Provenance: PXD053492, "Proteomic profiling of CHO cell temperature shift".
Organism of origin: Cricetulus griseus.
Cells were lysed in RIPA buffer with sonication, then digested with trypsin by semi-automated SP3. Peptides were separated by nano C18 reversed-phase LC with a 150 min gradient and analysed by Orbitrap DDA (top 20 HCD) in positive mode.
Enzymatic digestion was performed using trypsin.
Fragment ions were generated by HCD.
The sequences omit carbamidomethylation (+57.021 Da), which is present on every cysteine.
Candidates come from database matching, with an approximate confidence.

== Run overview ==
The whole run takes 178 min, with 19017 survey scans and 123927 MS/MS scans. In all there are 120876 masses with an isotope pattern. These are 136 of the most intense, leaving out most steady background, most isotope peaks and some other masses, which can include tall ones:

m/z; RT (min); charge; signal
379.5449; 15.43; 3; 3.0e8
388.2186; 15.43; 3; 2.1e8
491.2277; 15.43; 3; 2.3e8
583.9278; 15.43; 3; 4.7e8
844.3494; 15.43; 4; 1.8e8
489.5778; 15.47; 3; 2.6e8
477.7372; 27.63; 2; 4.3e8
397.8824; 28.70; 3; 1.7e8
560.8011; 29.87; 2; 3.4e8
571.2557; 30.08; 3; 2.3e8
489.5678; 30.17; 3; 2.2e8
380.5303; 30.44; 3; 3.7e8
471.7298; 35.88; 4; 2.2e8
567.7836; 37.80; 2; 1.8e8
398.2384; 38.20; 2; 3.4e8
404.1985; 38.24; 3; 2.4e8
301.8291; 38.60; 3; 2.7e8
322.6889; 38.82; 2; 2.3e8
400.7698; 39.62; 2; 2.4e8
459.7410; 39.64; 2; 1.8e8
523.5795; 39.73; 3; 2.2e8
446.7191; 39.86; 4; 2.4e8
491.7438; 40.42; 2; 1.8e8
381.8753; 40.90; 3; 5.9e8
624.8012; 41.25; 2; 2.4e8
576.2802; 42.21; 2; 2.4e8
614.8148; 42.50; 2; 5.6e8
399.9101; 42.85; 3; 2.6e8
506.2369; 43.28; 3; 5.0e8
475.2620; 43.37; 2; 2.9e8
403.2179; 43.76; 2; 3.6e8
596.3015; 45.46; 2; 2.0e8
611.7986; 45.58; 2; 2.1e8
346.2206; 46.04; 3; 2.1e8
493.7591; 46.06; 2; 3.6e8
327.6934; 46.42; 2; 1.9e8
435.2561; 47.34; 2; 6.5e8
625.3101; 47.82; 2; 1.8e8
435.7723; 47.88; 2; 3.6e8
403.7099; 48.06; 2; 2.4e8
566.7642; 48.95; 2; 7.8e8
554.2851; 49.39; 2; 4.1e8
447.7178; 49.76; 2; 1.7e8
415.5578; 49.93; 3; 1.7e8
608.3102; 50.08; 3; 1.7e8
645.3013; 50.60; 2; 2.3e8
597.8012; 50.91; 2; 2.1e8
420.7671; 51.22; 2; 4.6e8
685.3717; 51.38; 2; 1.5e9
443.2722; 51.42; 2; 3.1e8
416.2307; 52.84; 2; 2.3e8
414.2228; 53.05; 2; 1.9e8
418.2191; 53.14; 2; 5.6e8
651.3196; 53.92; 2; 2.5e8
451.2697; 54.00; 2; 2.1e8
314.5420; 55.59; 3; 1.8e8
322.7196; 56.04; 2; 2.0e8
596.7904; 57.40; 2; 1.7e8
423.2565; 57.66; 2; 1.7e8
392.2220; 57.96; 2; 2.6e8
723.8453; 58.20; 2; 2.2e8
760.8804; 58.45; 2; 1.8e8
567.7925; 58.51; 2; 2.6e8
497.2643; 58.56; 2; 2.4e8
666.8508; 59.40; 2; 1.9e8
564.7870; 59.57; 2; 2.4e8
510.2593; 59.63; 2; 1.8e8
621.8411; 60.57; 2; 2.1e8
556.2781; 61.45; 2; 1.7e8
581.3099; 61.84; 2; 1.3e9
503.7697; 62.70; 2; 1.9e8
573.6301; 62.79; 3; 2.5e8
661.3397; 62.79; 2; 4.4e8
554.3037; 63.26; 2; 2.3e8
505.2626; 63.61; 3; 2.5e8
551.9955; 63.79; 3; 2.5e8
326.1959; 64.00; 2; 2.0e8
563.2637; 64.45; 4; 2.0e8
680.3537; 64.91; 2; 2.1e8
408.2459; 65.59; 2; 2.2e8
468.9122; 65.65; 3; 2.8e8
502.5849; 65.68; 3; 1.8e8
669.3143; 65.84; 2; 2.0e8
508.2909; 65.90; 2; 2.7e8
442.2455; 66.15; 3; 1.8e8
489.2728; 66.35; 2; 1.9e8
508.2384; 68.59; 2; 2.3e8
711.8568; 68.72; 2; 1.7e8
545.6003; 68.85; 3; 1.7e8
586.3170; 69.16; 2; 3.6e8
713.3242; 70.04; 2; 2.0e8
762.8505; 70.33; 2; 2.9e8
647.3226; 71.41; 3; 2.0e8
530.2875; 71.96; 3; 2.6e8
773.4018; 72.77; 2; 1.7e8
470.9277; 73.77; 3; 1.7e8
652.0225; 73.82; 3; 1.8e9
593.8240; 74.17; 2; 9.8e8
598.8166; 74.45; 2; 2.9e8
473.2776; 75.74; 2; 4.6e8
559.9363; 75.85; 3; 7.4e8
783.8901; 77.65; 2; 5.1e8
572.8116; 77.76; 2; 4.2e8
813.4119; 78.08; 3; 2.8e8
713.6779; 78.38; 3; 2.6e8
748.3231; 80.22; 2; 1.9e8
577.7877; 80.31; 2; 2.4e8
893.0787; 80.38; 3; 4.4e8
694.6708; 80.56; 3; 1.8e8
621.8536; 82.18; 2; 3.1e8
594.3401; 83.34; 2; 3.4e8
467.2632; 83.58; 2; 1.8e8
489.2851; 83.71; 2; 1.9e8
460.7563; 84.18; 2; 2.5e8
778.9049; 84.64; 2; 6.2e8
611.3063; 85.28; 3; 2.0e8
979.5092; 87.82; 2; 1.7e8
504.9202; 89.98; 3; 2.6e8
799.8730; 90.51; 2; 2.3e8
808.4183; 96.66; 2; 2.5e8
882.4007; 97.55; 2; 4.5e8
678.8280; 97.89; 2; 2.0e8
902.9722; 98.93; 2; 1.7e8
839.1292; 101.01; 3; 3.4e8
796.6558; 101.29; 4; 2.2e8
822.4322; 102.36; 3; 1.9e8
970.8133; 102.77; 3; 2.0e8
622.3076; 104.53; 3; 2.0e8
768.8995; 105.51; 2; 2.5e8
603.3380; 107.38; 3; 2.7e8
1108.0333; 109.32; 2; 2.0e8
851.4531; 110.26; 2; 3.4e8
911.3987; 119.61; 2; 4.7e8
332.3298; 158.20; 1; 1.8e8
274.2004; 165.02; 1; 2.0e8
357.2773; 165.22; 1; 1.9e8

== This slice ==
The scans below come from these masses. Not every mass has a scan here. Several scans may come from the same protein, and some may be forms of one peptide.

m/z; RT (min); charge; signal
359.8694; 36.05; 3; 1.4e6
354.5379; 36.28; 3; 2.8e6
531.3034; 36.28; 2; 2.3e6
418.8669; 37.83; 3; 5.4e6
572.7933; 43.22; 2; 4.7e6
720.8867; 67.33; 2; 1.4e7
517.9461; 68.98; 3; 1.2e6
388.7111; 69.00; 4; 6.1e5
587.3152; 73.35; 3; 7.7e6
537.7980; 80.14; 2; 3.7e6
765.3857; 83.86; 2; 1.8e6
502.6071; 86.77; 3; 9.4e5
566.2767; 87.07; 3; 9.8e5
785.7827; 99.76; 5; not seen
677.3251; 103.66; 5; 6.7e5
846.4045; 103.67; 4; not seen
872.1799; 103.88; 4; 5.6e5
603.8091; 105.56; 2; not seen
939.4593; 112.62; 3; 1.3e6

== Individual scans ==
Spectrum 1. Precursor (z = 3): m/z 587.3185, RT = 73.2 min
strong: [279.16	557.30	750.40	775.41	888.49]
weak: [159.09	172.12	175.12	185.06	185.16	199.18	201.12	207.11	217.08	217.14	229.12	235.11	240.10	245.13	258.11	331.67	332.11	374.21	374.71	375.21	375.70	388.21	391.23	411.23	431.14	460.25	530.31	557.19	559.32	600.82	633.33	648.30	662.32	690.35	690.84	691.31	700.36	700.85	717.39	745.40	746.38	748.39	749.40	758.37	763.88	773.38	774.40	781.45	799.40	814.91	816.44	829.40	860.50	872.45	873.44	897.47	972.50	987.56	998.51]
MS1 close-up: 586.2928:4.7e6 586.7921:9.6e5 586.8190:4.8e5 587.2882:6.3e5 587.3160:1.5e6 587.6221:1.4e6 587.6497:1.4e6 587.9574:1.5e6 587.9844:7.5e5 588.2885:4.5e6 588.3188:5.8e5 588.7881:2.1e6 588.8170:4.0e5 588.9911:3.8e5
Possible identities: {"YRVQDILVTDPPTSR": 0.90}
Annotated peaks:
175.12 → y1+
460.25 → y4+
557.30 → y5+
279.16 → y5++
773.38 → y7+
872.45 → y8+
662.32 → b5+
331.67 → b5++
775.41 → b6+
388.21 → b6++
888.49 → b7+
987.56 → b8+
860.50 → a7+
201.12 → internal-VT
217.08 → internal-TD
229.12 → internal-DI

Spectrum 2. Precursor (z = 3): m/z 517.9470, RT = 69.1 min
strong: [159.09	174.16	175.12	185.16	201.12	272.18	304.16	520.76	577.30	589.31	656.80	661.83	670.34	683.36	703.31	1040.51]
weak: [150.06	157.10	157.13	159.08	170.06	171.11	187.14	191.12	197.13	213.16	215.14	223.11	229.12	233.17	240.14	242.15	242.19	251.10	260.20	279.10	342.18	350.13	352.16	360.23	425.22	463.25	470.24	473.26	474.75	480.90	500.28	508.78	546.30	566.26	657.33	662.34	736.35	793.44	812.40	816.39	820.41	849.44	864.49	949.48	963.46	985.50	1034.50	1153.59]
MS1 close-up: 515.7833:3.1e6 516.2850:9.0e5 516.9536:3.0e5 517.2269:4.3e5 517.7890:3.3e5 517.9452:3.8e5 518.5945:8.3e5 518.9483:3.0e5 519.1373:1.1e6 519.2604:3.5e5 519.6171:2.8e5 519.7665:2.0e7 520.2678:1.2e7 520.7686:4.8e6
Possible identities: {"VIWLDIEHADGKR": 0.99}
Annotated peaks:
175.12 → y1+
360.23 → y3+
546.30 → y5+
683.36 → y6+
342.18 → y6++
812.40 → y7+
463.25 → y8++
1040.51 → y9+
520.76 → y9++
1153.59 → y10+
577.30 → y10++
670.34 → y11++
213.16 → b2+
661.83 → y11-NH3++
185.16 → a2+
159.09 → imm W

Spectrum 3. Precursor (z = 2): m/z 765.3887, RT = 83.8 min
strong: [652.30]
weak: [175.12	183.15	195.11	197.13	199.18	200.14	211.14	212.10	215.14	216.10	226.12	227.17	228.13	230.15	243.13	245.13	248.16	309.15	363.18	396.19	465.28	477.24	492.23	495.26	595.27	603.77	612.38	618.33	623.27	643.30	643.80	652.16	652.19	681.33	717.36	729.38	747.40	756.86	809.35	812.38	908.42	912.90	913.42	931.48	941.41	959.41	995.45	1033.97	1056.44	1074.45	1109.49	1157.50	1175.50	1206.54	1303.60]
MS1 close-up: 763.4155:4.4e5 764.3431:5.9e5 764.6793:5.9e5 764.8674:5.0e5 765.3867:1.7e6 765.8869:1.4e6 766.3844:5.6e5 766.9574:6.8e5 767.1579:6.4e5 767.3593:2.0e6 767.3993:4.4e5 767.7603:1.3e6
Possible identities: {"ILPPNSVWMEDTK": 0.99}
Annotated peaks:
248.16 → y2+
363.18 → y3+
492.23 → y4+
623.27 → y5+
809.35 → y6+
908.42 → y7+
995.45 → y8+
1109.49 → y9+
1206.54 → y10+
603.77 → y10++
1303.60 → y11+
652.30 → y11++
227.17 → b2+
230.15 → y2-H2O+
595.27 → y10-NH3++
643.30 → y11-H2O++
199.18 → a2+
183.15 → internal-LP-CO
195.11 → internal-PP
211.14 → internal-LP
212.10 → internal-PN
309.15 → internal-PPN
396.19 → internal-PPNS
495.26 → internal-PPNSV
681.33 → internal-PPNSVW
643.80 → y11-H2O++ isotope

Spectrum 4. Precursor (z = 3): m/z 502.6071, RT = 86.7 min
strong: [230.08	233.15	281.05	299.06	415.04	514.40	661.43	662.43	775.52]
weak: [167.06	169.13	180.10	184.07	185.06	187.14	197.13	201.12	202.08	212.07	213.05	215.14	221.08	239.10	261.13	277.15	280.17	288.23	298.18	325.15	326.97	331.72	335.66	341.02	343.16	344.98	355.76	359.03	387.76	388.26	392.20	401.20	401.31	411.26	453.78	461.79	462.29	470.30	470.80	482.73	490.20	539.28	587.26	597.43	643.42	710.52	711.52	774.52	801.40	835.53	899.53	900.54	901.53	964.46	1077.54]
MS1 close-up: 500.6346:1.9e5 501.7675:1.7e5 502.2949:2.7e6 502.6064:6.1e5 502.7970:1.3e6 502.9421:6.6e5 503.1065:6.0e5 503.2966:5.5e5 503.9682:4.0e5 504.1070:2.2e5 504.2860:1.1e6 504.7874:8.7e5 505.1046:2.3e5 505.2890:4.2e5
Possible identities: {"HHSPQTLYLPVTL": 0.70, "another sequence or form": 0.30}
Annotated peaks:
233.15 → y2+
587.26 → b5+
801.40 → b7+
401.20 → b7++
964.46 → b8+
482.73 → b8++
1077.54 → b9+
539.28 → b9++
215.14 → y2-H2O+
411.26 → y4-H2O+
901.53 → y8-H2O+
335.66 → b6-H2O++
392.20 → b7-H2O++

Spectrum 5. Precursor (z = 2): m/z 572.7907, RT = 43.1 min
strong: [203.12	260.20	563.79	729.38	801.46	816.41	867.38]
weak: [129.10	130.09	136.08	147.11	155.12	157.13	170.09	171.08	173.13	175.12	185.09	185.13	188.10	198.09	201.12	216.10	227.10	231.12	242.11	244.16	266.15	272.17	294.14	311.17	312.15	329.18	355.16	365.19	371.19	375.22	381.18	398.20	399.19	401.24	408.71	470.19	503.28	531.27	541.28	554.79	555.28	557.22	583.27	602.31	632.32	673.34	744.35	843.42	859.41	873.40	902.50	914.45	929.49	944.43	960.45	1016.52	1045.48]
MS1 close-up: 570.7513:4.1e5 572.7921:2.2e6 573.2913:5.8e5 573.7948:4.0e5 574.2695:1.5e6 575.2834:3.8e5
Possible identities: {"QSLSPEQDIK": 0.90}
Annotated peaks:
147.11 → y1+
260.20 → y2+
375.22 → y3+
503.28 → y4+
632.32 → y5+
729.38 → y6+
365.19 → y6++
816.41 → y7+
408.71 → y7++
929.49 → y8+
1016.52 → y9+
216.10 → b2+
329.18 → b3+
129.10 → y1-H2O+
130.09 → y1-NH3+
198.09 → b2-H2O+
311.17 → b3-H2O+
312.15 → b3-NH3+
398.20 → b4-H2O+
399.19 → b4-NH3+
867.38 → b8-H2O+
188.10 → a2+
563.79 → p-H2O++
173.13 → internal-SL-CO
185.09 → internal-SP
201.12 → internal-SL
227.10 → internal-PE
470.19 → internal-PEQD
583.27 → internal-PEQDI

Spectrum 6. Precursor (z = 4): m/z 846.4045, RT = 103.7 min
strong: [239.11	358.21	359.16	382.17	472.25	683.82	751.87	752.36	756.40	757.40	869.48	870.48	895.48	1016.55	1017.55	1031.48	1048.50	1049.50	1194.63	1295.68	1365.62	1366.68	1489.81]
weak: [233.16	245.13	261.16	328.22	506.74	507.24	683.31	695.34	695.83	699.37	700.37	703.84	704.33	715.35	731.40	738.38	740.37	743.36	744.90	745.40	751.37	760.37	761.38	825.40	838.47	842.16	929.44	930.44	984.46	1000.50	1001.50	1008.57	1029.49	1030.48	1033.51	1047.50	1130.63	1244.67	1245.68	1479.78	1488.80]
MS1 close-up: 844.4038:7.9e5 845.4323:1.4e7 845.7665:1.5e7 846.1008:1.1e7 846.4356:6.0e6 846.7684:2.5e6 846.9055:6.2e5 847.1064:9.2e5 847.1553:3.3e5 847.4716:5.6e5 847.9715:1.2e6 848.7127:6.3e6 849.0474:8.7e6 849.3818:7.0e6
Possible identities: {"THTDSKPYGPTSIGLDFSLPGMEHVYGIPEH": 0.60, "another sequence or form": 0.40}
Annotated peaks:
382.17 → y3+
715.35 → y6+
1365.62 → y12+
683.31 → y12++
239.11 → b2+
930.44 → b8+
1033.51 → b29+++
1000.50 → b19-H2O++
1049.50 → b20-NH3++
842.16 → p-NH3++++
683.82 → y12++ isotope

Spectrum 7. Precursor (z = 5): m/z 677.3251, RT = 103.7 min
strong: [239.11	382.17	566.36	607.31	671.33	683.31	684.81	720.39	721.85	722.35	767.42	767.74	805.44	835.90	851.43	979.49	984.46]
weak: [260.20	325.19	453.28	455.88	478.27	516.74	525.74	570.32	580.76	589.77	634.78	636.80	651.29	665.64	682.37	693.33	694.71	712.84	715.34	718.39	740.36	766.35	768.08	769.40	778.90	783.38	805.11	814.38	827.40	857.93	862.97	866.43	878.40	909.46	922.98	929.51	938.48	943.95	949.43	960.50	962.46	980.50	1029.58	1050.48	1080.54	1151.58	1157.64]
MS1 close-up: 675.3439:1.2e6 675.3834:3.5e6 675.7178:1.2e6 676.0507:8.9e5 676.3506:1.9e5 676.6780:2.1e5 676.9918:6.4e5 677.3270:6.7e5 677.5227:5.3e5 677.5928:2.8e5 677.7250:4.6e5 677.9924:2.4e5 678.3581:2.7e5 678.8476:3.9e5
Possible identities: {"THTDSKPYGPTSIGLDFSLPGMEHVYGIPEH": 0.90}
Annotated peaks:
382.17 → y3+
715.34 → y6+
634.78 → y11++
683.31 → y12++
455.88 → y12+++
783.38 → y14++
239.11 → b2+
636.80 → b12++
693.33 → b13++
721.85 → b14++
835.90 → b16++
712.84 → b14-H2O++
769.40 → b15-H2O++
827.40 → b16-NH3++
943.95 → b18-H2O++
651.29 → internal-PGMEHV
722.35 → b14++ isotope

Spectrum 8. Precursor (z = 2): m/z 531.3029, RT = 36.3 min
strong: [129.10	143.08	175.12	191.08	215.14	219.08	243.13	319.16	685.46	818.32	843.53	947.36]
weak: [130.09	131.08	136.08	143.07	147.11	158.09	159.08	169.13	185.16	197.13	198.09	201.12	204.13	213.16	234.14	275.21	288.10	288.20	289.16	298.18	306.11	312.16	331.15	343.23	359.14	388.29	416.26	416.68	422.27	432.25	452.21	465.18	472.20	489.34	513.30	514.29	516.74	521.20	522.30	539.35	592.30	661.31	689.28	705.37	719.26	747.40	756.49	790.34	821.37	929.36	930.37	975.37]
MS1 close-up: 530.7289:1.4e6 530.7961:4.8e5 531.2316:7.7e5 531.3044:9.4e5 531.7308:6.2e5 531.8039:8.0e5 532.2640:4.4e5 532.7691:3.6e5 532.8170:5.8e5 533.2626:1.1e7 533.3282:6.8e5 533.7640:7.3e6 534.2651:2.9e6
Possible identities: {"SMSAPVTLKK": 0.99}
Annotated peaks:
147.11 → y1+
275.21 → y2+
388.29 → y3+
489.34 → y4+
685.46 → y6+
343.23 → y6++
756.49 → y7+
843.53 → y8+
422.27 → y8++
219.08 → b2+
306.11 → b3+
129.10 → y1-H2O+
130.09 → y1-NH3+
288.10 → b3-H2O+
359.14 → b4-H2O+
191.08 → a2+
522.30 → p-H2O++
298.18 → internal-PVT
539.35 → internal-PVTLK

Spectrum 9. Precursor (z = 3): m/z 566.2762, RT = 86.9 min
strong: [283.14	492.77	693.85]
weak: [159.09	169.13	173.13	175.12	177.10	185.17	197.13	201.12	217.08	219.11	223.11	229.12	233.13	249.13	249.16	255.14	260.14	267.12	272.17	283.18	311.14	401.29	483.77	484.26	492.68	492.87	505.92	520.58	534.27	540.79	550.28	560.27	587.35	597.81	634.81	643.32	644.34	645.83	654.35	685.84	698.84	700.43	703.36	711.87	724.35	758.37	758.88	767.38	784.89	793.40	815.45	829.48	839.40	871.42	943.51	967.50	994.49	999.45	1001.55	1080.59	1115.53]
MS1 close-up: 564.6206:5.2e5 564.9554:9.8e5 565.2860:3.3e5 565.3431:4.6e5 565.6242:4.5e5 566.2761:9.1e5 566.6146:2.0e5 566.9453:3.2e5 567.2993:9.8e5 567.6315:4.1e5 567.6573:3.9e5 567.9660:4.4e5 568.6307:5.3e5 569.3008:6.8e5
Possible identities: {"YFTWDPSRFPQPR": 0.99}
Annotated peaks:
175.12 → y1+
272.17 → y2+
492.77 → y8++
550.28 → y9++
643.32 → y10++
693.85 → y11++
767.38 → y12++
311.14 → b2+
255.14 → y2-NH3+
967.50 → y8-NH3+
483.77 → y8-H2O++
484.26 → y8-NH3++
634.81 → y10-NH3++
758.37 → y12-H2O++
283.14 → a2+
560.27 → p-H2O+++
159.09 → imm W
758.88 → y12-H2O++ isotope
Looks chimeric with: LYDLNHNEIGELIR/3 at m/z 566.96, with y3+ 401.29, y5+ 587.35, y6+ 700.43, y7+ 829.48, y8+ 943.51, b8+ 999.45

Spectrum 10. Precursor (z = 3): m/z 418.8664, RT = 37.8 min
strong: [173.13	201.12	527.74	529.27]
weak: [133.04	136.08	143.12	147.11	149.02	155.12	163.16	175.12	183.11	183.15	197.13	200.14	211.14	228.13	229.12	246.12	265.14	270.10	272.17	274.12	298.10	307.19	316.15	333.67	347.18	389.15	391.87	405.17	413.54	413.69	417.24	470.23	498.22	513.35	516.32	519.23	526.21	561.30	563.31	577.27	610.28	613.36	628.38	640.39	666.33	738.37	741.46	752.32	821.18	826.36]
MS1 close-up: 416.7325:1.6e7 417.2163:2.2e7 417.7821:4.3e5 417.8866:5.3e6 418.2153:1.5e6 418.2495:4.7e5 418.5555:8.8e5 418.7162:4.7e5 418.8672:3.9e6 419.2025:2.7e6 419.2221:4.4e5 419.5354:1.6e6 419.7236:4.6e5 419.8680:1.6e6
Possible identities: {"SLDICHPQER": 0.99}
Annotated peaks:
175.12 → y1+
529.27 → y4+
265.14 → y4++
666.33 → y5+
333.67 → y5++
826.36 → y6+
413.69 → y6++
470.23 → y7++
527.74 → y8++
201.12 → b2+
316.15 → b3+
405.17 → y6-NH3++
519.23 → y8-NH3++
183.11 → b2-H2O+
173.13 → a2+
229.12 → internal-LD
270.10 → internal-CH-CO
298.10 → internal-CH
389.15 → internal-DIC
133.04 → imm C(cam)

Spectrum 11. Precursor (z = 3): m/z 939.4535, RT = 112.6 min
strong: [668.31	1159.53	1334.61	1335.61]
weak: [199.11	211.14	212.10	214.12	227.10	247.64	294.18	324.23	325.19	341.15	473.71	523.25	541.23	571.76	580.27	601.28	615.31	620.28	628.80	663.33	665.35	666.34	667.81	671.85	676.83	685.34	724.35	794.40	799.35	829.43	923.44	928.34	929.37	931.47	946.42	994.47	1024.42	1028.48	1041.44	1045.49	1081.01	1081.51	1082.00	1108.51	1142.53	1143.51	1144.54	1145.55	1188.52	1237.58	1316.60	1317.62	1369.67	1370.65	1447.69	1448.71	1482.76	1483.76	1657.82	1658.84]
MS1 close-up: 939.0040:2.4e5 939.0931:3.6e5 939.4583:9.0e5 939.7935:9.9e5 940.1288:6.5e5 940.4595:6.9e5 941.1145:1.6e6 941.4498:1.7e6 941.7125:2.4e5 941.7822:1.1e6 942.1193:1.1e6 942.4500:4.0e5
Possible identities: {"DSENKGPAFVNPLIPENAEEEELFK": 0.99}
Annotated peaks:
294.18 → y2+
665.35 → y5+
794.40 → y6+
923.44 → y7+
994.47 → y8+
1108.51 → y9+
1334.61 → y11+
667.81 → y11++
1447.69 → y12+
724.35 → y12++
1657.82 → y14+
829.43 → y14++
799.35 → b8+
946.42 → b9+
473.71 → b9++
1045.49 → b10+
523.25 → b10++
1159.53 → b11+
580.27 → b11++
628.80 → b12++
1369.67 → b13+
685.34 → b13++
1482.76 → b14+
1335.61 → b24++
1316.60 → y11-H2O+
1028.48 → b10-NH3+
1142.53 → b11-NH3+
571.76 → b11-NH3++
620.28 → b12-NH3++
676.83 → b13-NH3++
199.11 → internal-PE-CO
211.14 → internal-PL
212.10 → internal-NP
214.12 → internal-VN
227.10 → internal-PE
324.23 → internal-PLI
325.19 → internal-NPL
341.15 → internal-PEN
541.23 → internal-PENAE
668.31 → y11++ isotope
1483.76 → b14+ isotope
1658.84 → y14+ isotope

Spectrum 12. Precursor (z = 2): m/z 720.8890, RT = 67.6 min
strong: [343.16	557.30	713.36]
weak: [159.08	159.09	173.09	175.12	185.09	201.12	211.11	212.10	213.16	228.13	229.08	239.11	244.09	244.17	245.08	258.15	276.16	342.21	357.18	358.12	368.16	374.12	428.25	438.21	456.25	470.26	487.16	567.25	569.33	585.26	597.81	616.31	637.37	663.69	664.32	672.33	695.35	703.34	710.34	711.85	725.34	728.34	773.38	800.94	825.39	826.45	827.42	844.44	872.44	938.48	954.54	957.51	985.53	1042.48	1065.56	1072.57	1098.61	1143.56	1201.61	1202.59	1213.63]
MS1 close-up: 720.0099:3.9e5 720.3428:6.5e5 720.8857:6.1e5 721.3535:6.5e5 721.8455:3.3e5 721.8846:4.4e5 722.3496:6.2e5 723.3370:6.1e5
Against scan 1, the neutral mass is about 319.17 Da lighter. Shared peaks include that scan's y1+, y5+, y7+ and y8+. Moved by the same mass: that scan's b5+ to 343.16 (b3+ here), b6+ to 456.25 (b4+ here), b7+ to 569.33 (b5+ here).
Possible identities: {"VQDILVTDPPTSR": 0.99}
Annotated peaks:
175.12 → y1+
557.30 → y5+
672.33 → y6+
773.38 → y7+
872.44 → y8+
985.53 → y9+
1098.61 → y10+
1213.63 → y11+
228.13 → b2+
343.16 → b3+
456.25 → b4+
569.33 → b5+
211.11 → b2-NH3+
428.25 → a4+
201.12 → internal-VT
213.16 → internal-LV
244.09 → internal-QD
357.18 → internal-QDI
470.26 → internal-QDIL

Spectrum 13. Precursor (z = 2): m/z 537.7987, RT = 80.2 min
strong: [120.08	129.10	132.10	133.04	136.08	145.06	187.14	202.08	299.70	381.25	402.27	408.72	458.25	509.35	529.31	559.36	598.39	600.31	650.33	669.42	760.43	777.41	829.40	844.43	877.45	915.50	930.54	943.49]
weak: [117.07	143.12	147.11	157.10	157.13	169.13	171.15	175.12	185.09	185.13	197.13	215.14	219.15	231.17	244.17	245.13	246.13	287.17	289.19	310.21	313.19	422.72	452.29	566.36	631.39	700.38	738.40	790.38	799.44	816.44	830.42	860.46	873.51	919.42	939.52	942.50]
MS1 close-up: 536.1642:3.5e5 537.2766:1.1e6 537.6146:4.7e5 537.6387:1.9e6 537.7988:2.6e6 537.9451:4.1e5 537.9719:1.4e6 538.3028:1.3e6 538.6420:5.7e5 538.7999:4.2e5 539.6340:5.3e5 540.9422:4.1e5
Possible identities: {"SGGIERPFVL": 0.99}
Annotated peaks:
132.10 → y1+
231.17 → y2+
631.39 → y5+
760.43 → y6+
873.51 → y7+
930.54 → y8+
145.06 → b2+
202.08 → b3+
600.31 → b6+
844.43 → b8+
422.72 → b8++
943.49 → b9+
117.07 → a2+
816.44 → a8+
915.50 → a9+
120.08 → imm F

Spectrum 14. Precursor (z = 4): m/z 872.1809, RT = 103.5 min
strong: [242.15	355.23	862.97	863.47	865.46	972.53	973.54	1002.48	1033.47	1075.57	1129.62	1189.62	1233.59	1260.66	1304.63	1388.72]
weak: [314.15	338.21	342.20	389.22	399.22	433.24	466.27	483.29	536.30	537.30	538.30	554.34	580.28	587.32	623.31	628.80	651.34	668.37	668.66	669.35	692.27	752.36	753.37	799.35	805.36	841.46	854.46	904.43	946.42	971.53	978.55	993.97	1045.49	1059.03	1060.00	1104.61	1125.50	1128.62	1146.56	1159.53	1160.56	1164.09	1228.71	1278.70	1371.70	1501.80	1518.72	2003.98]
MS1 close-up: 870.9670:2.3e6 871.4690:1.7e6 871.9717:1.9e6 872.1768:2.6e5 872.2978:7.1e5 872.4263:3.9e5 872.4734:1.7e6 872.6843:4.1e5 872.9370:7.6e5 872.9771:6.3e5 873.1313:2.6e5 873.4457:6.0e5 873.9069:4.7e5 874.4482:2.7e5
Compared with scan 11, the neutral mass is about 669.36 Da heavier. Recurring here: scan 11's b8+, b9+, b10+, b11+, b11++ and b12++. Moved by the same mass, divided by the ion's charge: that scan's y11+ to 2003.98 (y17+ here), y11++ to 1002.48 (y17++ here), y12++ to 1059.03 (y18++ here), y14++ to 1164.09 (y20++ here).
Possible identities: {"DSENKGPAFVNPLIPENAEEEELFKQGELNK": 0.60, "another sequence or form": 0.40}
Annotated peaks:
2003.98 → y17+
1002.48 → y17++
668.66 → y17+++
1059.03 → y18++
1164.09 → y20++
799.35 → b8+
946.42 → b9+
1045.49 → b10+
1159.53 → b11+
580.28 → b11++
628.80 → b12++
993.97 → y17-NH3++
Looks chimeric with: ILDVASLEVLNECNR/2 at m/z 872.94, with b3+ 342.20, y6+ 805.36, b8+ 841.46, y7+ 904.43, y8+ 1033.47, y9+ 1146.56, y10+ 1233.59, y11+ 1304.63, y13+ 1518.72

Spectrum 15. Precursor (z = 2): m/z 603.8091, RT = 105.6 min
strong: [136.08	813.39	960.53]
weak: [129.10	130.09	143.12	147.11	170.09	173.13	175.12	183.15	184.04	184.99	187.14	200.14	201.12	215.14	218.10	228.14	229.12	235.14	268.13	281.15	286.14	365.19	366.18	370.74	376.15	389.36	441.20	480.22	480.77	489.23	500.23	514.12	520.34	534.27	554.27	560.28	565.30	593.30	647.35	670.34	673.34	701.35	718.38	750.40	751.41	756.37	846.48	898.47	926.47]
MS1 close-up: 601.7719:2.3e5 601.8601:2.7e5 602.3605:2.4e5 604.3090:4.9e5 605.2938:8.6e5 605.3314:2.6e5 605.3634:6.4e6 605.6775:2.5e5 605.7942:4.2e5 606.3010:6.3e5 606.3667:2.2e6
Possible identities: {"DIHNIYGLYV": 0.99}
Annotated peaks:
281.15 → y2+
229.12 → b2+
366.18 → b3+
480.22 → b4+
593.30 → b5+
756.37 → b6+
813.39 → b7+
926.47 → b8+
201.12 → a2+
898.47 → a8+
365.19 → internal-IHN
136.08 → imm Y

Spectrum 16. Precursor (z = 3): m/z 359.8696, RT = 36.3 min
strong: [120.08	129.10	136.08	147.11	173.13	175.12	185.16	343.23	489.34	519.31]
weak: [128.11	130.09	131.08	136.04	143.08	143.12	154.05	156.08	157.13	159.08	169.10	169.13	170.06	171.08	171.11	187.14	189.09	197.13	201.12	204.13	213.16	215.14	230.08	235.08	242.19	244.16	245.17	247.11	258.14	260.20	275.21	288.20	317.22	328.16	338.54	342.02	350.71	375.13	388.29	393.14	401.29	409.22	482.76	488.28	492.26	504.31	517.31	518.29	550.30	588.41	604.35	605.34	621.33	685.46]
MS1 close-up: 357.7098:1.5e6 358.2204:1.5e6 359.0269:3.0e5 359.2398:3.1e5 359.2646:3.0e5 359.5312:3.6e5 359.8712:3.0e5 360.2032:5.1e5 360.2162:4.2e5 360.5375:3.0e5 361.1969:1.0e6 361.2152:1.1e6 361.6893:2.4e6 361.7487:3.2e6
Compared with scan 8, the neutral mass is about 16.00 Da heavier. Recurring here: that scan's y1+, y2+, y3+, y4+, y6+ and y6++. Moved by the same mass: scan 8's b2+ to 235.08.
Possible identities: {"SM(ox)SAPVTLKK": 0.99}
Annotated peaks:
147.11 → y1+
275.21 → y2+
388.29 → y3+
489.34 → y4+
245.17 → y4++
588.41 → y5+
685.46 → y6+
343.23 → y6++
235.08 → b2+
393.14 → b4+
129.10 → y1-H2O+
130.09 → y1-NH3+
171.08 → b2-CH4SO+
375.13 → b4-H2O+

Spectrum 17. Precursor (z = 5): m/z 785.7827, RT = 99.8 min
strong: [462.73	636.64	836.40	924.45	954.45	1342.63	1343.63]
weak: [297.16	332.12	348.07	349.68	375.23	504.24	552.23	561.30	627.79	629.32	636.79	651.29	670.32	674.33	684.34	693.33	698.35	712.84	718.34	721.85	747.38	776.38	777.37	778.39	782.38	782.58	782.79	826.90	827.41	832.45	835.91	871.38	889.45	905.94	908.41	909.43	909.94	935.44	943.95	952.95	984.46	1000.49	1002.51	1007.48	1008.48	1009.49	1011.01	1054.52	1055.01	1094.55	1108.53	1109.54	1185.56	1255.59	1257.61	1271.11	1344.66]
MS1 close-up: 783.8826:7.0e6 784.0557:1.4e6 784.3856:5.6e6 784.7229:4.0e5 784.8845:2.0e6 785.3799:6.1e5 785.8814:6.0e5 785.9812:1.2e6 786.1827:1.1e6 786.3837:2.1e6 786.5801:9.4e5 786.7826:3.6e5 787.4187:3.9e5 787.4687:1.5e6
Relative to scan 7, the neutral mass is about 542.29 Da heavier. The peaks in common include that scan's b12++, b13++, b14++ and b16++. Moved by the same mass, divided by the ion's charge: that scan's y3+ to 924.45 (y8+ here), y6+ to 1257.61 (y11+ here), y11++ to 905.94 (y16++ here), y12++ to 954.45 (y17++ here), y12+++ to 636.64 (y17+++ here).
Possible identities: {"THTDSKPYGPTSIGLDFSLPGMEHVYGIPEHADSLR": 0.99}
Annotated peaks:
375.23 → y3+
561.30 → y5+
698.35 → y6+
349.68 → y6++
827.41 → y7+
924.45 → y8+
462.73 → y8++
1094.55 → y10+
1257.61 → y11+
629.32 → y11++
747.38 → y13++
905.94 → y16++
954.45 → y17++
636.64 → y17+++
1011.01 → y18++
674.33 → y18+++
1054.52 → y19++
670.32 → b6+
1185.56 → b11+
636.79 → b12++
693.33 → b13++
721.85 → b14++
778.39 → b15++
835.91 → b16++
909.43 → b17++
952.95 → b18++
1009.49 → b19++
627.79 → b12-H2O++
684.34 → b13-H2O++
712.84 → b14-H2O++
826.90 → b16-H2O++
943.95 → b18-H2O++
1000.49 → b19-H2O++
782.38 → p-NH3^5
651.29 → internal-PGMEHV
782.58 → p-NH3^5 isotope
782.79 → p-NH3^5 2nd isotope
836.40 → b16++ isotope

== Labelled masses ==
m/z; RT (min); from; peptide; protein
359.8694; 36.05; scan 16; SM(ox)SAPVTLKK; Acot9
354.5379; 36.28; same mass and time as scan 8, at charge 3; SMSAPVTLKK; Acot9
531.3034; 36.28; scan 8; SMSAPVTLKK; Acot9
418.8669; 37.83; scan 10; SLDICHPQER; Acot9
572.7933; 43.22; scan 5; QSLSPEQDIK; Acot9
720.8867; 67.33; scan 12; VQDILVTDPPTSR; Ganab
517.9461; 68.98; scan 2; VIWLDIEHADGKR; Ganab
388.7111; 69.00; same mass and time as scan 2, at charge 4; VIWLDIEHADGKR; Ganab
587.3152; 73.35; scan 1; YRVQDILVTDPPTSR; Ganab
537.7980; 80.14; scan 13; SGGIERPFVL; Ganab
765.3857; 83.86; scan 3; ILPPNSVWMEDTK; Acot9
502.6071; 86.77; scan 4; HHSPQTLYLPVTL (uncertain); Ganab, if the peptide is right
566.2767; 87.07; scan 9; YFTWDPSRFPQPR; Ganab
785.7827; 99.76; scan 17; THTDSKPYGPTSIGLDFSLPGMEHVYGIPEHADSLR; Ganab
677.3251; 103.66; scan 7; THTDSKPYGPTSIGLDFSLPGMEHVYGIPEH; Ganab
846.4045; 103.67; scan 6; THTDSKPYGPTSIGLDFSLPGMEHVYGIPEH (uncertain); Ganab, if the peptide is right
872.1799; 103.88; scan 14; DSENKGPAFVNPLIPENAEEEELFKQGELNK (uncertain); Acot9, if the peptide is right
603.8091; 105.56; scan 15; DIHNIYGLYV; Ganab
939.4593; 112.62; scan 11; DSENKGPAFVNPLIPENAEEEELFK; Acot9

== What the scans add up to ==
- Scans 1, 2, 7, 9, 12, 13, 15 and 17: 8 peptides of Neutral alpha-glucosidase AB (Ganab, A0A8C2MU62). These scans cover residues 113-127, 254-289, 447-472, 592-601 and 613-622 of its 966 residues. Scans 4 and 6 may belong here too.
- Scans 3, 5, 8, 10, 11 and 16: 5 peptides of Acyl-coenzyme A thioesterase 9, mitochondrial (Acot9, G3I903). These scans cover residues 166-175, 217-241, 290-302, 305-314 and 434-443 of its 449 residues. Scan 14 may belong here too.